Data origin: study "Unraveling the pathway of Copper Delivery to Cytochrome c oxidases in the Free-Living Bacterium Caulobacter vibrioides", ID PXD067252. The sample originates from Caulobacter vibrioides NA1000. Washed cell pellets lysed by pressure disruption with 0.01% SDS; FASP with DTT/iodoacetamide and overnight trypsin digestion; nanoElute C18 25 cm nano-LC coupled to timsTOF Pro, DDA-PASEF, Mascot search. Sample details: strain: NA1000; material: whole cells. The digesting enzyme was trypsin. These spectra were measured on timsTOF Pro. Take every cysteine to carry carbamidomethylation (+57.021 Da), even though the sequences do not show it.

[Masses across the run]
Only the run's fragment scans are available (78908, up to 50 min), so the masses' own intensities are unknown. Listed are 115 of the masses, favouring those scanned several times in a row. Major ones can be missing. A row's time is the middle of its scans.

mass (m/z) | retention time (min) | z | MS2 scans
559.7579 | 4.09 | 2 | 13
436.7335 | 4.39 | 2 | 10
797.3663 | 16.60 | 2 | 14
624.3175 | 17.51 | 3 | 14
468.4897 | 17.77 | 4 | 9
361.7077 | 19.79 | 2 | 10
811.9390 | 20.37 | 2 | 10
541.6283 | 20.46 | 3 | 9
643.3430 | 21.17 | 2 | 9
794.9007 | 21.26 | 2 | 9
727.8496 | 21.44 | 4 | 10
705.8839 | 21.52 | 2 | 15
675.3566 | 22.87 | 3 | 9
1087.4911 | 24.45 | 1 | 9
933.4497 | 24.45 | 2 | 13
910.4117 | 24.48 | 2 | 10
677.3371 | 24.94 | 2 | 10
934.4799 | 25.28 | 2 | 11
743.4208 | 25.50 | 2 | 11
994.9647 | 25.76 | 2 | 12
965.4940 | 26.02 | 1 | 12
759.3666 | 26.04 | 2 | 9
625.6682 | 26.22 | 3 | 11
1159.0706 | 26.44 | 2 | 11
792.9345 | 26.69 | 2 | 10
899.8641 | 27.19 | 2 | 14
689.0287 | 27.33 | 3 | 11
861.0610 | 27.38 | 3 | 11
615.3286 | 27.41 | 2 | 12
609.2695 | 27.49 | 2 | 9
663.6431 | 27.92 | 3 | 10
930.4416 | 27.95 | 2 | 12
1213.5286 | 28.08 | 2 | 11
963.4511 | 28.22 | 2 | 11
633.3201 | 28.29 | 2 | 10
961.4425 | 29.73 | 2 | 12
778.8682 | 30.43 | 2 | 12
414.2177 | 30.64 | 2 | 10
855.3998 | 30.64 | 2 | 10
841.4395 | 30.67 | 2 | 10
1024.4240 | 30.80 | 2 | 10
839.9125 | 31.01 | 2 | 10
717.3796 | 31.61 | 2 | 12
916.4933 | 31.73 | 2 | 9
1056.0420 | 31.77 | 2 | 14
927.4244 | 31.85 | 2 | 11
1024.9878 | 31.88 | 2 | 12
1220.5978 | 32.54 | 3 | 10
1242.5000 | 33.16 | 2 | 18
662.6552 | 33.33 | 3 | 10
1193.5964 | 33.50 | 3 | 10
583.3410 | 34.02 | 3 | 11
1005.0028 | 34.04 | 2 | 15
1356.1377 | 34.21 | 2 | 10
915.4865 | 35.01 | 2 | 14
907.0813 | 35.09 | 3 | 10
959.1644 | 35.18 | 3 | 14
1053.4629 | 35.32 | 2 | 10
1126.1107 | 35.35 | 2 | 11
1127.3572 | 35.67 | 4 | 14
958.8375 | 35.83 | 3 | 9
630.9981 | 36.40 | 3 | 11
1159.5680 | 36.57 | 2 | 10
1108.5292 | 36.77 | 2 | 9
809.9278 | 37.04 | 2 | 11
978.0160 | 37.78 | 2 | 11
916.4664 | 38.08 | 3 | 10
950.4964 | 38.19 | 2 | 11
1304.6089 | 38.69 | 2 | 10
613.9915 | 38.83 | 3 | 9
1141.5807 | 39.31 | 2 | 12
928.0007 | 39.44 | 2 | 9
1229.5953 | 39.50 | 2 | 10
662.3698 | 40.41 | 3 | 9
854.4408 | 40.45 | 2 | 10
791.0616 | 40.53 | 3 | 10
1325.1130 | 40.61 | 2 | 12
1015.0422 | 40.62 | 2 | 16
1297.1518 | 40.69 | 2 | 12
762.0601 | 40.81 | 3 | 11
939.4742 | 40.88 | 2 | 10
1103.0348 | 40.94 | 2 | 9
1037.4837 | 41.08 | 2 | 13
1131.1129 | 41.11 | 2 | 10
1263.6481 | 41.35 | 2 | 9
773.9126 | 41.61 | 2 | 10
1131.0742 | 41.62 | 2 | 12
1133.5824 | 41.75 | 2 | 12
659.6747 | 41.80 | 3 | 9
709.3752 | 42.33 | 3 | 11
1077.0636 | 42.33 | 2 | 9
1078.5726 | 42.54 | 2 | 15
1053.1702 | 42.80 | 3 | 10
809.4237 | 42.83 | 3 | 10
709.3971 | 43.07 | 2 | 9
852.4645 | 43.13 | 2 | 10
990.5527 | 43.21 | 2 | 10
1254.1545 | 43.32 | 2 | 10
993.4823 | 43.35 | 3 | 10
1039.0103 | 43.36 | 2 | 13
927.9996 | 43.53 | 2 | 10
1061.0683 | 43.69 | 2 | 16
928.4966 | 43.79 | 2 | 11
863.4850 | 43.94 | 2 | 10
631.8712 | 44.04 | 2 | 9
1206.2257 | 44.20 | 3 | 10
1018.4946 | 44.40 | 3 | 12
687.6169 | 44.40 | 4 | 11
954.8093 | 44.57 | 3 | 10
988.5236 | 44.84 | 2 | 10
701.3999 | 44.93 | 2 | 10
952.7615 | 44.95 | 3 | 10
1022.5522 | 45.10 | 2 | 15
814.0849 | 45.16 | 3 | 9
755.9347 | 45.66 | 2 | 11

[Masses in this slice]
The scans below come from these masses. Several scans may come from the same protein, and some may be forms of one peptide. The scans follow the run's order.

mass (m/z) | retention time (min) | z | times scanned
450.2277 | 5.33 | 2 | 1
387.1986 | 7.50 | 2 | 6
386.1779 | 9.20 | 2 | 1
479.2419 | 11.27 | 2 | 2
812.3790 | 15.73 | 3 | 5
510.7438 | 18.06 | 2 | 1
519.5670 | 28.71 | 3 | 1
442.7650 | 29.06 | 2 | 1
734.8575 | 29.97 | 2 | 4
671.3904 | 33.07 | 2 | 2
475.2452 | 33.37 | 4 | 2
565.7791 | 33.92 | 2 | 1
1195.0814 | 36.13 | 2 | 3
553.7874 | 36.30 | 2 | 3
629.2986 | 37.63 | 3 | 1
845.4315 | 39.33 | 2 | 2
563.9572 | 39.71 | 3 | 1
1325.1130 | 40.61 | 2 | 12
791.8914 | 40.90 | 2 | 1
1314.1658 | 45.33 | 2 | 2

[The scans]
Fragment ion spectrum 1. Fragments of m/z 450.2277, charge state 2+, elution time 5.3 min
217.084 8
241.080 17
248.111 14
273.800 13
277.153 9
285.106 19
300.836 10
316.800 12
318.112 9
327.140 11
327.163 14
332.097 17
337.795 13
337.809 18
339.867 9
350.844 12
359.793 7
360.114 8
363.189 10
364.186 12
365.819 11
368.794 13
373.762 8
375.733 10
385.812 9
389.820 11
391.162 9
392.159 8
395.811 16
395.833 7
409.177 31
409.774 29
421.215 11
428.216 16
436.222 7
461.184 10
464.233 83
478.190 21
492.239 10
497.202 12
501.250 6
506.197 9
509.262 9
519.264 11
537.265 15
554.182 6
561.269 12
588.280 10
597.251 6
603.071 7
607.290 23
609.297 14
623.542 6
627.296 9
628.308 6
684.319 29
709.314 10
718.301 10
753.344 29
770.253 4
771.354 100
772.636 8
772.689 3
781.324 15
Annotation: {"y3 +SEK": 363.189, "y4 +T": 464.233, "y5 +Y": 627.296, "y6 +G": 684.319, "y7 +S": 771.354, "b4": 436.222, "b5 +T": 537.265, "b7 +SE": 753.344, "y5-H2O": 609.297, "b5-H2O": 519.264}
Ranked matches:
* KSGYTSEK, firm, 99%
From: TonB-dependent receptor SucA (CCNA_01194, A0A0H3C7C3)

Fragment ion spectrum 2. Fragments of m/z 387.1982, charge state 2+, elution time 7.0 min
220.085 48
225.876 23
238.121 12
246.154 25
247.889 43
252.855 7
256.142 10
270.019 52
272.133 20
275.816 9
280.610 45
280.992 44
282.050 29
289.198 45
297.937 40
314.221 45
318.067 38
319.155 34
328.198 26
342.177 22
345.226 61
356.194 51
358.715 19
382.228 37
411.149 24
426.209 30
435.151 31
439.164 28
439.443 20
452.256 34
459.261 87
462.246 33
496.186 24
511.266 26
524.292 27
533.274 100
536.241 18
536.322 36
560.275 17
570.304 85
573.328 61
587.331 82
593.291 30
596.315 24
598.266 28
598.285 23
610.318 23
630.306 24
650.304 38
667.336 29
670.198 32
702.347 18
Annotation: {"y2 +AR": 246.154, "y3 +V": 345.226, "y4 +N": 459.261, "y5 +Q": 587.331, "y6 +D": 702.347, "y3-NH3": 328.198, "y5-NH3": 570.304, "QNV internal": 342.177}
Ranked matches:
* ADQNVAR, firm, 99%
From: TonB-dependent receptor SucA (CCNA_01194, A0A0H3C7C3)

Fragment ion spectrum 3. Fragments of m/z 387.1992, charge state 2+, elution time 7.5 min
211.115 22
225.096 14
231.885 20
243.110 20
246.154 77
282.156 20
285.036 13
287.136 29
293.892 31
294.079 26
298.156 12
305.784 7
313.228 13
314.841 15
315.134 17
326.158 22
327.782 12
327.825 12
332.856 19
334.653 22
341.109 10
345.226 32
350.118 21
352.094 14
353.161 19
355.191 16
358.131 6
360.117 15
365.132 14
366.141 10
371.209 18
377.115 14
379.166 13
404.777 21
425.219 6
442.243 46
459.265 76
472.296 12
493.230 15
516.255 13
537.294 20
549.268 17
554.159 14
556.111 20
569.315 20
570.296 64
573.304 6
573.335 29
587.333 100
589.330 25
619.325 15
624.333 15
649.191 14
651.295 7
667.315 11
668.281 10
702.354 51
Same precursor as scan 2. Recurring here: that scan's y2, y3, y4, y5 and y6.
Annotation: {"y2 +AR": 246.154, "y3 +V": 345.226, "y4 +N": 459.265, "y5 +Q": 587.333, "y6 +D": 702.354, "b3 +ADQ": 315.134, "y4-NH3": 442.243, "y5-NH3": 570.296, "a3": 287.136}
Ranked matches:
* ADQNVAR, firm, 99%
From: TonB-dependent receptor SucA (CCNA_01194, A0A0H3C7C3)

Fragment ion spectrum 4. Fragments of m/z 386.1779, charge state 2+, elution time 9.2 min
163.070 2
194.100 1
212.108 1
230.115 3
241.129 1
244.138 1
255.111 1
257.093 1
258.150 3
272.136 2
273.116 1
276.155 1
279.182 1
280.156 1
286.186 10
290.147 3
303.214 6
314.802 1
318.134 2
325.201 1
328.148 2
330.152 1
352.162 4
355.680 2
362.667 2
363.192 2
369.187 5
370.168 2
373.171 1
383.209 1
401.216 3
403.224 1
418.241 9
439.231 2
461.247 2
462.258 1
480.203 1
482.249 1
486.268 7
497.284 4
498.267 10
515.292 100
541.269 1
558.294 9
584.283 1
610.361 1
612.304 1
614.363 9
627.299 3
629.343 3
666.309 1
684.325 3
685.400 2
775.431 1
Compared with scan 1, this peptide measures about 128.10 Da lighter. Shared peaks include that scan's y3, y5 and y6.
Annotation: {"y2 +EK": 276.155, "y3 +S": 363.192, "y5 +YT": 627.299, "y6 +G": 684.325, "y2-H2O": 258.150, "y6-H2O": 666.309}
Ranked matches:
* SGYTSEK, fair, 75%
From: TonB-dependent receptor SucA (CCNA_01194, A0A0H3C7C3), if the peptide is right

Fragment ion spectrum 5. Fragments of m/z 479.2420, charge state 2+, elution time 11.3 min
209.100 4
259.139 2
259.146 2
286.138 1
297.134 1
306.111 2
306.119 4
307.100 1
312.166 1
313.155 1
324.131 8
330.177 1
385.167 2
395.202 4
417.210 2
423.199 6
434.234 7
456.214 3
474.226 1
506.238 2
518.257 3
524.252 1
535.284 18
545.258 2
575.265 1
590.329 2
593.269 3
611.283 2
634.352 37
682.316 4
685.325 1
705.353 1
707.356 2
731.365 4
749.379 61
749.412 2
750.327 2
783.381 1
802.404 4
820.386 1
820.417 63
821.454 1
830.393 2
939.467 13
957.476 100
Annotation: {"y4": 434.234, "y5 +T": 535.284, "y6 +V": 634.352, "y7 +D": 749.379, "y8 +A": 820.417, "b3 +HAD": 324.131, "b4 +V": 423.199, "b5 +T": 524.252, "b6 +S": 611.283, "b7 +A": 682.316, "y2-NH3": 259.139, "y3-NH3": 330.177, "y4-NH3": 417.210, "y5-NH3": 518.257, "y7-H2O": 731.365, "y8-H2O": 802.404, "b3-H2O": 306.119, "b5-H2O": 506.238, "b6-H2O": 593.269, "b6-H2O^2+": 297.134, "a4": 395.202, "parent": 957.476, "ADV internal": 286.138}
Ranked matches:
* HADVTSATR, firm, 99%
From: Indole-3-glycerol phosphate synthase (trpC, B8GWP9)

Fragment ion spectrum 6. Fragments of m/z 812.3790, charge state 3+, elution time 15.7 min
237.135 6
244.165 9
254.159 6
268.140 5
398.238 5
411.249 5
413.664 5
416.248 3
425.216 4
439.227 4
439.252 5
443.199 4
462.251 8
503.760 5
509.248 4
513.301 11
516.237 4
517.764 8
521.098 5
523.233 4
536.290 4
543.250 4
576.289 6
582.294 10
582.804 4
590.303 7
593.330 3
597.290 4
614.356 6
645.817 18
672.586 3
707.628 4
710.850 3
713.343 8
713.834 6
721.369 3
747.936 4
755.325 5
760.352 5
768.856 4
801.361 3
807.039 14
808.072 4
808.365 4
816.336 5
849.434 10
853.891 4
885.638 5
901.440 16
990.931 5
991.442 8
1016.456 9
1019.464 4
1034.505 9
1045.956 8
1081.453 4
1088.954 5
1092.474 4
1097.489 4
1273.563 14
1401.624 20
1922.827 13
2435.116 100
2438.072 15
Annotation: {"y2 +PK": 244.165, "y4 +AT": 416.248, "y5 +P": 513.301, "y6 +T": 614.356, "y9 +DGD": 901.440, "y10 +D": 1016.456, "y12 +QE": 1273.563, "y13 +Q": 1401.624, "b2 +RP": 254.159, "b5 +GQP": 536.290, "b7 +GQ": 721.369, "b8 +Q": 849.434, "b8^2+": 425.216, "b10 +GQ": 1034.505, "b10^2+": 517.764, "b12^2+ +QQ": 645.817, "b16^2+": 853.891, "b18 +DT": 1922.827, "b20^2+ +PA": 1045.956, "y4-H2O": 398.238, "b2-NH3": 237.135, "b6-NH3": 576.289, "b10-NH3^2+": 509.248, "parent": 2435.116}
Ranked matches:
* RPGQPGQQGQQQEDDGDTPATPK, firm, 99%
From: DegP/HtrA-family serine protease (CCNA_02846, A0A0H3CA51)

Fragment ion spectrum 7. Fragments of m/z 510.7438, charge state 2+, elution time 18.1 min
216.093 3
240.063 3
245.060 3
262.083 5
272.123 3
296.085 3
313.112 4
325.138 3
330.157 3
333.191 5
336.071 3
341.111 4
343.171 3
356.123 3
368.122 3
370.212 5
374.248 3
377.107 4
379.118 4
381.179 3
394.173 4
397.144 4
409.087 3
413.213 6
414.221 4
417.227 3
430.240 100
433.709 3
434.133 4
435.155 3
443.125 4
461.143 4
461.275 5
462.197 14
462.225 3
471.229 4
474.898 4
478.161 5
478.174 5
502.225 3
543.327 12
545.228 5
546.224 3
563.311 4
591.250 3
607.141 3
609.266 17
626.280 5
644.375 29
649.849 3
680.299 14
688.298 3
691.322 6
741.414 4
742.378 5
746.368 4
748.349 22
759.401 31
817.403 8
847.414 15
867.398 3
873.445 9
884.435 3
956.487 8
Annotation: {"y3 +SAR": 333.191, "y4 +P": 430.240, "y5 +I": 543.327, "y6 +T": 644.375, "y7 +D": 759.401, "y8 +N": 873.445, "b2 +M(ox)N": 262.083, "b3 +D": 377.107, "b4 +T": 478.161, "b5 +I": 591.250, "b6 +P": 688.298, "y4-NH3": 413.213, "y7-NH3": 742.378, "b2-NH3": 245.060, "b3-CH4SO": 313.112, "parent-NH3^2+": 502.225}
Ranked matches:
* M(ox)NDTIPSAR, firm, 99%
From: Phosphate import ATP-binding protein PstB (pstB, B8GYG4)
Likely interfering peptide: TAVGDDSGLGK [z=2] - y5 461.275, y7 691.322, y8 748.349, y9 847.414

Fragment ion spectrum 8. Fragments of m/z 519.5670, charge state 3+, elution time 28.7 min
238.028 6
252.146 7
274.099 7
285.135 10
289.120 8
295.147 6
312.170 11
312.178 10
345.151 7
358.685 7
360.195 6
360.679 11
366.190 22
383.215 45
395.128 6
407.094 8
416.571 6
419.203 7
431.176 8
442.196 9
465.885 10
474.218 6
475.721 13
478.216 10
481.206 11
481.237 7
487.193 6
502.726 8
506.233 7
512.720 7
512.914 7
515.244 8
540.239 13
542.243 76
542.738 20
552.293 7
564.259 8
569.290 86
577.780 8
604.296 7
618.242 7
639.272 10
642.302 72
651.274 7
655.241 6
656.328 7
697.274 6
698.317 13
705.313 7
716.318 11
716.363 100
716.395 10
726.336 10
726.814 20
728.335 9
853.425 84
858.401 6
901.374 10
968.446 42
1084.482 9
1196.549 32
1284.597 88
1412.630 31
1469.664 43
Annotation: {"y2 +HR": 312.178, "y3 +A": 383.215, "y4 +W": 569.290, "y5 +F": 716.363, "y5^2+": 358.685, "y6 +H": 853.425, "y7 +D": 968.446, "y8^2+ +D": 542.243, "y9 +L": 1196.549, "y10^2+ +S": 642.302, "y11 +E": 1412.630, "y12 +G": 1469.664, "b3 +SGE": 274.099, "b5 +SL": 474.218, "y2-NH3": 295.147, "y3-NH3": 366.190, "y7-H2O^2+": 475.721, "y11-NH3^2+": 698.317, "y12-H2O^2+": 726.336, "y12-NH3^2+": 726.814, "HF internal": 285.135, "SLDD internal": 431.176, "LDDH internal": 481.206}
Ranked matches:
* SGESLDDHFWAHR, firm, 99%
From: Uncharacterized protein (CCNA_00314, A0A0H3C6I1)

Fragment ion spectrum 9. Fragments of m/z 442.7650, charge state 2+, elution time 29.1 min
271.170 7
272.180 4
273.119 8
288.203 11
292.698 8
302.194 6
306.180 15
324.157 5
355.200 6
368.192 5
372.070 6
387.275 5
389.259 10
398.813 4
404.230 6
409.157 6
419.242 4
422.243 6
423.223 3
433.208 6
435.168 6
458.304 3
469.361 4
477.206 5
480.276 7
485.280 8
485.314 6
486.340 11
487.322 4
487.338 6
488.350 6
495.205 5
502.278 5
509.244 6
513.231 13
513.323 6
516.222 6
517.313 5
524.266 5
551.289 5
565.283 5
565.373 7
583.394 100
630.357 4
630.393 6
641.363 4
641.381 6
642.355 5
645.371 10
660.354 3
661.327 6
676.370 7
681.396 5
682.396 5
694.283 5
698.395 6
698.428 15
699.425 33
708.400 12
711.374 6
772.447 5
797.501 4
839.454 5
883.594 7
Annotation: {"y2 +LR": 288.203, "y3 +V": 387.275, "y4 +V": 486.340, "y5 +P": 583.394, "y6 +D": 698.428, "y7 +V": 797.501, "y6-NH3": 681.396}
Ranked matches:
* SVDPVVLR, firm, 99%
From: Phosphate import ATP-binding protein PstB (pstB, B8GYG4)

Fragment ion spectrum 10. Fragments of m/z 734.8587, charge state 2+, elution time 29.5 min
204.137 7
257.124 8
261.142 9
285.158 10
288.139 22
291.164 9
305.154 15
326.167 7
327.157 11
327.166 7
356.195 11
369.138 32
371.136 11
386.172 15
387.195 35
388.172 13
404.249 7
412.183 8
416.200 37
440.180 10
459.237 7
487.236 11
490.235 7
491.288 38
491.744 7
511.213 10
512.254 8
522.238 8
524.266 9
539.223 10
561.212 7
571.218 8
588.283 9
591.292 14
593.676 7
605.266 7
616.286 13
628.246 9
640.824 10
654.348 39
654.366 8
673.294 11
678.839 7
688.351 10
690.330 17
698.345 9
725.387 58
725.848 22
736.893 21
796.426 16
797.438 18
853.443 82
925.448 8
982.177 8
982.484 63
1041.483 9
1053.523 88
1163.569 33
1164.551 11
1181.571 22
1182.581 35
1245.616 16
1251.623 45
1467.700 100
Annotation: {"y2 +GK": 204.137, "y3 +S": 291.164, "y4 +L": 404.249, "y5 +S": 491.288, "y6 +Y": 654.348, "y7 +A": 725.387, "y8 +A": 796.426, "y9 +G": 853.443, "y10 +E": 982.484, "y10^2+": 491.744, "y11 +A": 1053.523, "y12 +Q": 1181.571, "y12^2+": 591.292, "y13^2+ +V": 640.824, "b3 +MGV": 288.139, "b4 +Q": 416.200, "b5 +A": 487.236, "b6 +E": 616.286, "b7 +G": 673.294, "y12-H2O": 1163.569, "y12-NH3": 1164.551, "a5": 459.237, "a6": 588.283, "parent-H2O^2+": 725.848, "GVQ internal": 285.158, "GVQA internal": 356.195}
Ranked matches:
* MGVQAEGAAYSLSGK, firm, 99%
From: ornithine decarboxylase (CCNA_00365, A0A0H3C6N1)

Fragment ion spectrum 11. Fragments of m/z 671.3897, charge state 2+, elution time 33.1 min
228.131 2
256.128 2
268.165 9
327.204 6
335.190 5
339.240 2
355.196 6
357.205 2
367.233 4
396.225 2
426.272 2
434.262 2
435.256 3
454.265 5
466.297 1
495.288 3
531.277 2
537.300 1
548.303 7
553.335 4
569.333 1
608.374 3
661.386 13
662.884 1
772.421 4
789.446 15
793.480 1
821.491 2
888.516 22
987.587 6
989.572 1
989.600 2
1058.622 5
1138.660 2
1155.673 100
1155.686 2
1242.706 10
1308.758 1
Annotation: {"y3 +TSK": 335.190, "y4 +V": 434.262, "y5 +N": 548.303, "y6 +I": 661.386, "y7 +Q": 789.446, "y8 +V": 888.516, "y9 +V": 987.587, "y10 +A": 1058.622, "y11 +P": 1155.673, "y12 +S": 1242.706, "b4": 355.196, "b5 +V": 454.265, "b6 +V": 553.335, "y5-NH3": 531.277, "y7-NH3": 772.421, "y11-NH3": 1138.660, "y11-H2O^2+": 569.333, "b10-H2O": 989.572, "a4": 327.204, "a5": 426.272, "parent-NH3^2+": 662.884, "SPA internal": 256.128, "PAV internal": 268.165, "PAVV internal": 367.233, "PAVVQI internal": 608.374}
Ranked matches:
* VSPAVVQINVTSK, firm, 99%
From: DegP/HtrA-family serine protease (CCNA_02846, A0A0H3CA51)

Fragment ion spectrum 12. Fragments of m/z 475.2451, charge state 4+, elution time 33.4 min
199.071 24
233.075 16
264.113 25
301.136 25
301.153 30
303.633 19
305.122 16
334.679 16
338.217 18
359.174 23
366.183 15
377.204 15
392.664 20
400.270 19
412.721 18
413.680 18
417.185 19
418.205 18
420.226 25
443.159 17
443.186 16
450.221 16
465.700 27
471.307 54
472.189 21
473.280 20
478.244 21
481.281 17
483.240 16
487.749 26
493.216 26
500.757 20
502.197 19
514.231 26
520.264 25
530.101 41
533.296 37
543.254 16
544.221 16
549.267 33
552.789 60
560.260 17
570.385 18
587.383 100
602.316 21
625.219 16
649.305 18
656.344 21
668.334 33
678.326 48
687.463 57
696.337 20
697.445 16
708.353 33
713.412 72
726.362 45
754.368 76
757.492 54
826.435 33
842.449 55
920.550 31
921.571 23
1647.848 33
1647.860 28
Annotation: {"y3 +KPR": 400.270, "y4 +A": 471.307, "y6 +NQ": 713.412, "y7 +E": 842.449, "b3 +GKD": 301.153, "b5 +FT": 549.267, "b6 +F": 696.337, "y7-H2O^2+": 412.721, "b6-H2O": 678.326}
Ranked matches:
* GKDFTFVNFENQAKPR, good, 90%
From: DegP/HtrA-family serine protease (CCNA_02846, A0A0H3CA51)

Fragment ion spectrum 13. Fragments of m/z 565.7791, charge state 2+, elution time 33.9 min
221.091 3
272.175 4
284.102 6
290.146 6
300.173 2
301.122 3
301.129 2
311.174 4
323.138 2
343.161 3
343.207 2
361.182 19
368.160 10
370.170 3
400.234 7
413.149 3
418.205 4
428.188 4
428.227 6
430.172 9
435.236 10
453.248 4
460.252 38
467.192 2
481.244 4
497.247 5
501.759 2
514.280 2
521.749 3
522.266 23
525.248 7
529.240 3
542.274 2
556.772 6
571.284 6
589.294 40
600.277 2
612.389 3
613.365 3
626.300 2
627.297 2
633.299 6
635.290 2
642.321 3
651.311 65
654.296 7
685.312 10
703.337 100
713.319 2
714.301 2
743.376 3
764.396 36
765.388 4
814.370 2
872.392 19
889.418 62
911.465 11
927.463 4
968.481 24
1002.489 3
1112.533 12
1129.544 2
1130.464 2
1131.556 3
Annotation: {"y2 +DR": 290.146, "y3 +A": 361.182, "y4 +V": 460.252, "y5 +E": 589.294, "y6 +N": 703.337, "y7 +W": 889.418, "y8 +L": 1002.489, "y8^2+": 501.759, "b4": 428.227, "b5 +N": 542.274, "y5-H2O": 571.284, "y7-NH3": 872.392, "y9-NH3^2+": 521.749, "b5-NH3": 525.248, "b6-NH3": 654.296, "a4": 400.234, "a5": 514.280, "parent-H2O^2+": 556.772, "LW-CO internal": 272.175, "LW internal": 300.173, "WN internal": 301.129, "NEV internal": 343.161, "WNE internal": 430.172, "WNEV internal": 529.240}
Ranked matches:
* AGLWNEVADR, good, 90%
From: Phosphate import ATP-binding protein PstB (pstB, B8GYG4)
Likely interfering peptide: YGFIESPYR [z=2] - b2 221.091, b3 368.160, y3 435.236, b4 481.244, y4 522.266, y5 651.311, y6 764.396, y7 911.465, y8 968.481

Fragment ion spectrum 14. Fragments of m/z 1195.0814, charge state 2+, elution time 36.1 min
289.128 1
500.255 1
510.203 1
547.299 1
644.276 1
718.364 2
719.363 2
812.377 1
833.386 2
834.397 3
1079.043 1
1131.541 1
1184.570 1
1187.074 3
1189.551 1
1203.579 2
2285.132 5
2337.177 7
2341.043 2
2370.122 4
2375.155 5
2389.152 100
Annotation: {"y5": 547.299, "y7 +GN": 718.364, "y8 +N(deam)": 833.386, "b12": 1131.541, "y2-NH3": 289.128, "b7-NH3": 644.276, "b13-H2O": 1184.570, "parent": 2389.152}
Ranked matches:
* YANGPSAGQAITAPGSLN(deam)GNGLAMR, tentative, 45%
* YANGPSAGQAITAPGSLNGN(deam)GLAMR, speculative, 10%
Positional isomers that this scan does not fully resolve.
From: TonB-dependent receptor SucA (CCNA_01194, A0A0H3C7C3), if the peptide is right

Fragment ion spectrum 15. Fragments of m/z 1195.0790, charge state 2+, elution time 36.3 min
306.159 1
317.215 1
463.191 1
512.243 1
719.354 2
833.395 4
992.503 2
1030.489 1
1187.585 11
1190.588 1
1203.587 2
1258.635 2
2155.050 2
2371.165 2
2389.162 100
Annotation: {"y2 +MR": 306.159, "y7": 719.354, "y8 +N": 833.395, "y12": 1187.585, "y13 +A": 1258.635, "y21^2+": 992.503, "y23 +NG": 2155.050, "b11": 1030.489, "parent": 2389.162}
Ranked matches:
* YANGPSAGQAITAPGSLNGN(deam)GLAMR, fair, 80%
From: TonB-dependent receptor SucA (CCNA_01194, A0A0H3C7C3), if the peptide is right

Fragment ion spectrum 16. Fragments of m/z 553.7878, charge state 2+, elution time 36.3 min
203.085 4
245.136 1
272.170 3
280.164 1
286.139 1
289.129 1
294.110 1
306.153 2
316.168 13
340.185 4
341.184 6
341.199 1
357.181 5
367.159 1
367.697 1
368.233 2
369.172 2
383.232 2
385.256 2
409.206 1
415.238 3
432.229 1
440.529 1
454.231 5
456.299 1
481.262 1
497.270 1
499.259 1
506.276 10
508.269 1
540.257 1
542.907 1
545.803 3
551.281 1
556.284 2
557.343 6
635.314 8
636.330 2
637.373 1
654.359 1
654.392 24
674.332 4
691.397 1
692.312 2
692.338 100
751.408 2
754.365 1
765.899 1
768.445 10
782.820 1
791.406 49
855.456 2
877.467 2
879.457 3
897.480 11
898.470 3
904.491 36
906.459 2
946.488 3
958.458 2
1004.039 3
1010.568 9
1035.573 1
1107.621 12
Annotation: {"y4": 506.276, "y5 +E": 635.314, "y6 +G": 692.338, "y7 +V": 791.406, "y8 +L": 904.491, "b2 +AM": 203.085, "b3 +L": 316.168, "b4 +V": 415.238, "y2-NH3": 289.129, "y6-H2O": 674.332, "VGE internal": 286.139}
Ranked matches:
* AMLVGESLMR, firm, 99%
From: Indole-3-glycerol phosphate synthase (trpC, B8GWP9)

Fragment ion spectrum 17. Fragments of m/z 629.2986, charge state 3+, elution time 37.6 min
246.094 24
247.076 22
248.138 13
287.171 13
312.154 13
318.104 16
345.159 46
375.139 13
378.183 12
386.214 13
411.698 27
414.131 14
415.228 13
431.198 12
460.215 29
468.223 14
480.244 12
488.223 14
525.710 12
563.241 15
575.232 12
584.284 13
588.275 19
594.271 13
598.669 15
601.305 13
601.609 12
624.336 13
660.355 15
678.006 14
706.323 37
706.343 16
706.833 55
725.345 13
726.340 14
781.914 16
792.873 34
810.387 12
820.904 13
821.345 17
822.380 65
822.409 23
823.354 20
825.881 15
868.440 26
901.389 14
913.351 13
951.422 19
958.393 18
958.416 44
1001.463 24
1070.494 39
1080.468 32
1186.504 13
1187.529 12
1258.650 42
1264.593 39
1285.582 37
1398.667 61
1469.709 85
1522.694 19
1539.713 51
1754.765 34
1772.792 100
Annotation: {"y6": 706.323, "y7 +D": 821.345, "y8 +H": 958.416, "y10 +EV": 1186.504, "y11 +V": 1285.582, "y12 +L": 1398.667, "y13 +A": 1469.709, "y14^2+ +D": 792.873, "y16 +GM": 1772.792, "b5": 488.223, "b6 +L": 601.305, "y13-H2O^2+": 726.340, "y16-H2O": 1754.765, "MDAL internal": 431.198}
Ranked matches:
* LGMDALVEVHDEAEMAR, firm, 99%
From: Indole-3-glycerol phosphate synthase (trpC, B8GWP9)

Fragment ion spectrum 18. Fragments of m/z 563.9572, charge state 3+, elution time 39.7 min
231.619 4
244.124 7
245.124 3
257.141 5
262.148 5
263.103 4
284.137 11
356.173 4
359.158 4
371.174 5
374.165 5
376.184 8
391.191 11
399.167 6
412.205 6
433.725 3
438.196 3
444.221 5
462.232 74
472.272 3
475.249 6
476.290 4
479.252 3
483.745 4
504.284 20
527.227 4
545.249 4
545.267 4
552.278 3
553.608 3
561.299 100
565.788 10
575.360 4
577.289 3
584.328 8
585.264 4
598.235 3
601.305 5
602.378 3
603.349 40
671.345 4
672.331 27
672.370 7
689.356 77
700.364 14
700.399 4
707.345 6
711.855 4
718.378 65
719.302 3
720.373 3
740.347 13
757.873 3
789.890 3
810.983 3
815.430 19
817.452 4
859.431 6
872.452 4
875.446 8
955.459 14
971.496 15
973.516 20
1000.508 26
Annotation: {"y2 +SR": 262.148, "y4 +AE": 462.232, "y4^2+": 231.619, "y5 +V": 561.299, "y6 +Q": 689.356, "y7 +W": 875.446, "b3 +KDF": 391.191, "b4 +L": 504.284, "b5 +V": 603.349, "b6 +D": 718.378, "b7 +P": 815.430, "y2-NH3": 245.124, "y4-H2O": 444.221, "y6-H2O": 671.345, "y6-NH3": 672.331, "y8-NH3": 955.459, "b3-NH3": 374.165, "b6-H2O": 700.364, "a4": 476.290, "DF internal": 263.103, "PW internal": 284.137, "DPW internal": 399.167, "DPWQ internal": 527.227}
Ranked matches:
* KDFLVDPWQVAESR, firm, 99%
From: Indole-3-glycerol phosphate synthase (trpC, B8GWP9)

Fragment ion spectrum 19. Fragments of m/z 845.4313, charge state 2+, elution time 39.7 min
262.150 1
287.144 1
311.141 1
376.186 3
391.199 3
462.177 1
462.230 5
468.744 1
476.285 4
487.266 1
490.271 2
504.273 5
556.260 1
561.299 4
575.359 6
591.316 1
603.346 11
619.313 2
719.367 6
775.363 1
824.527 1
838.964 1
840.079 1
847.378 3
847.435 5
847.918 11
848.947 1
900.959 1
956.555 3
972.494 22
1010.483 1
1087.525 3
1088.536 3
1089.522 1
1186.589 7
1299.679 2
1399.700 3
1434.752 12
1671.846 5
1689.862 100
Same neutral mass as scan 18, in a different charge state and at about the same time. Shared peaks include scan 18's b3, b4, b5, y2, y4 and y5.
Annotation: {"y2 +SR": 262.150, "y4 +AE": 462.230, "y5 +V": 561.299, "y8 +PWQ": 972.494, "y9 +D": 1087.525, "y10 +V": 1186.589, "b3 +KDF": 391.199, "b4 +L": 504.273, "b5 +V": 603.346, "b11": 1299.679, "a4": 476.285, "a5": 575.359, "parent": 1689.862, "DFL internal": 376.186, "y9 13C": 1088.536}
Ranked matches:
* KDFLVDPWQVAESR, firm, 99%
From: Indole-3-glycerol phosphate synthase (trpC, B8GWP9)

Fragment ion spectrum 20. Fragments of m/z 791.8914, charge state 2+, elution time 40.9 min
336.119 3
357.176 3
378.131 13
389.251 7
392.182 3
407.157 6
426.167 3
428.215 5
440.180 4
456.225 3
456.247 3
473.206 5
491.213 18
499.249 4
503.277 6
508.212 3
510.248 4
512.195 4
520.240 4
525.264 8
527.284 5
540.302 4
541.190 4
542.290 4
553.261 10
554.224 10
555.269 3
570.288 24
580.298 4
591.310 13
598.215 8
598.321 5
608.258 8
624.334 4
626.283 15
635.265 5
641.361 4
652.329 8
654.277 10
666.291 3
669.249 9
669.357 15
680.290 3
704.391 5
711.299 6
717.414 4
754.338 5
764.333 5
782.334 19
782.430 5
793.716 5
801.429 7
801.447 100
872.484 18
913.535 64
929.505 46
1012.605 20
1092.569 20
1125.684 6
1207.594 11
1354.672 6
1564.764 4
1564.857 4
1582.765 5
Annotation: {"y3 +TLR": 389.251, "y5 +SD": 591.310, "y6 +L": 704.391, "y7 +P": 801.447, "y8 +A": 872.484, "y9 +G": 929.505, "y10 +Y": 1092.569, "y11 +D": 1207.594, "y12 +F": 1354.672, "b4": 491.213, "b5 +Y": 654.277, "b6 +G": 711.299, "b7 +A": 782.334, "y9-H2O^2+": 456.247, "b4-H2O": 473.206, "a5": 626.283, "a7": 754.338, "parent": 1582.765, "DYG internal": 336.119, "DFD internal": 378.131, "DYGA internal": 407.157, "FDY internal": 426.167, "DFDY internal": 541.190}
Ranked matches:
* LDFDYGAPLSDTLR, firm, 99%
From: TonB-dependent receptor SucA (CCNA_01194, A0A0H3C7C3)
Likely interfering peptide: AAAENLVPVTLELGGK [z=2] - b6 570.288, b7 669.357, y7 717.414, y9 913.535, y10 1012.605, y11 1125.684

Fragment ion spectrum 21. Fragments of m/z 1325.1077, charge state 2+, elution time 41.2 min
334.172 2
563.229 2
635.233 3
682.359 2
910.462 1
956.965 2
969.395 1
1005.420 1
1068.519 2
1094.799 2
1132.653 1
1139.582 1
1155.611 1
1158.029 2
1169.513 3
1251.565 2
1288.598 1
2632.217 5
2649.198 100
Annotation: {"y6": 682.359, "y10": 1068.519, "y24^2+": 1251.565, "b9": 969.395, "b6-NH3": 635.233, "parent": 2649.198}
Ranked matches:
* FNGFGETDTAQVQDAPMASMYGLAK, tentative, 60%
From: ornithine decarboxylase (CCNA_00365, A0A0H3C6N1), if the peptide is right

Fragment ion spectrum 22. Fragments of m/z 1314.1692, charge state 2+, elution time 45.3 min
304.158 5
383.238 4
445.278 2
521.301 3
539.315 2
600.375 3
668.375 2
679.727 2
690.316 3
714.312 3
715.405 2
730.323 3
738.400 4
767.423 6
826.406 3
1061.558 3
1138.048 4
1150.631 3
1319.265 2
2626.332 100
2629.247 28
Annotation: {"y6": 600.375, "y7 +D": 715.405, "b6": 539.315, "b8 +EV": 767.423, "b6-H2O": 521.301}
Ranked matches:
* AIAVSPEVILM(ox)DEPCSALDPIATAK, tentative, 60%
From: Phosphate import ATP-binding protein PstB (pstB, B8GYG4), if the peptide is right

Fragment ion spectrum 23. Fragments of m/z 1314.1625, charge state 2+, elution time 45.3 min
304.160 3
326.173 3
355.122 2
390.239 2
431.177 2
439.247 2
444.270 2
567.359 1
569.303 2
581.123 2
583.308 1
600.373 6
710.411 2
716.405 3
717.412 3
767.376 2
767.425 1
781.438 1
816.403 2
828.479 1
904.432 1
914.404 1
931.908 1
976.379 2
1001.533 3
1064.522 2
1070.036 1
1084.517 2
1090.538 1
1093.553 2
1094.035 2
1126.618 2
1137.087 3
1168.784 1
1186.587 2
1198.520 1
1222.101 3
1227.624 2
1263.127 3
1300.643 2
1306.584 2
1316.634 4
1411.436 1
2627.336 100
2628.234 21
Annotation: {"y4": 390.239, "y6 +PI": 600.373, "y8 +LD": 828.479, "y20^2+": 1093.553, "y22^2+ +VS": 1186.587, "y23^2+ +A": 1222.101, "b8": 767.425, "y20-H2O^2+": 1084.517, "parent": 2627.336}
Ranked matches:
* AIAVSPEVILM(ox)DEPCSALDPIATAK, good, 90%
From: Phosphate import ATP-binding protein PstB (pstB, B8GYG4)

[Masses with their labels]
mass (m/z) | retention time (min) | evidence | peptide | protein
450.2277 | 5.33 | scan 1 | KSGYTSEK | TonB-dependent receptor SucA (A0A0H3C7C3)
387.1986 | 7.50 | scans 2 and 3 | ADQNVAR | TonB-dependent receptor SucA (A0A0H3C7C3)
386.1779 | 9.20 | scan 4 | SGYTSEK (uncertain) | TonB-dependent receptor SucA (A0A0H3C7C3), if the peptide is right
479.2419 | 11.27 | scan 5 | HADVTSATR | trpC
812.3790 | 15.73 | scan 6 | RPGQPGQQGQQQEDDGDTPATPK | DegP/HtrA-family serine protease (A0A0H3CA51)
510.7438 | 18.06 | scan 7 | M(ox)NDTIPSAR | pstB
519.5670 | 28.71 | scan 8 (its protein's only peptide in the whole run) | SGESLDDHFWAHR | Uncharacterized protein (A0A0H3C6I1) (rests on one peptide)
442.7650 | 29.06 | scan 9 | SVDPVVLR | pstB
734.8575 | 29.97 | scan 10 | MGVQAEGAAYSLSGK | ornithine decarboxylase (A0A0H3C6N1)
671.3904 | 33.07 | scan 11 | VSPAVVQINVTSK | DegP/HtrA-family serine protease (A0A0H3CA51)
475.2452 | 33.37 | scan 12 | GKDFTFVNFENQAKPR | DegP/HtrA-family serine protease (A0A0H3CA51)
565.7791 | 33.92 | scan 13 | AGLWNEVADR | pstB
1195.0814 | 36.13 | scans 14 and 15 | YANGPSAGQAITAPGSLNGN(deam)GLAMR (uncertain) | TonB-dependent receptor SucA (A0A0H3C7C3), if the peptide is right
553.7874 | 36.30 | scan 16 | AMLVGESLMR | trpC
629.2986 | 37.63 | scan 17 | LGMDALVEVHDEAEMAR | trpC
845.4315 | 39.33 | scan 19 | KDFLVDPWQVAESR | trpC
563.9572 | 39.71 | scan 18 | KDFLVDPWQVAESR | trpC
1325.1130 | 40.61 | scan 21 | FNGFGETDTAQVQDAPMASMYGLAK (uncertain) | ornithine decarboxylase (A0A0H3C6N1), if the peptide is right
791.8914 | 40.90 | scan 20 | LDFDYGAPLSDTLR | TonB-dependent receptor SucA (A0A0H3C7C3)
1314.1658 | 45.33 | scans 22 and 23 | AIAVSPEVILM(ox)DEPCSALDPIATAK | pstB

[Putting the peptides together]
- Scans 1, 2, 3 and 20: 3 peptides of TonB-dependent receptor SucA (CCNA_01194, A0A0H3C7C3). These scans cover residues 139-145, 193-206 and 221-228 of its 817 residues. Scans 4, 14 and 15 may belong here too.
- Scans 5, 16, 17, 18 and 19: 4 peptides of Indole-3-glycerol phosphate synthase (trpC, B8GWP9). These scans cover residues 121-134, 163-179 and 240-258 of its 262 residues.
- Scans 6, 11 and 12: 3 peptides of DegP/HtrA-family serine protease (CCNA_02846, A0A0H3CA51). These scans cover residues 68-80, 103-125 and 189-204 of its 530 residues.
- Scans 7, 9, 13 and 23: 4 peptides of Phosphate import ATP-binding protein PstB (pstB, B8GYG4). These scans cover residues 75-83, 99-106, 154-163 and 184-208 of its 274 residues. Scan 22 may belong here too.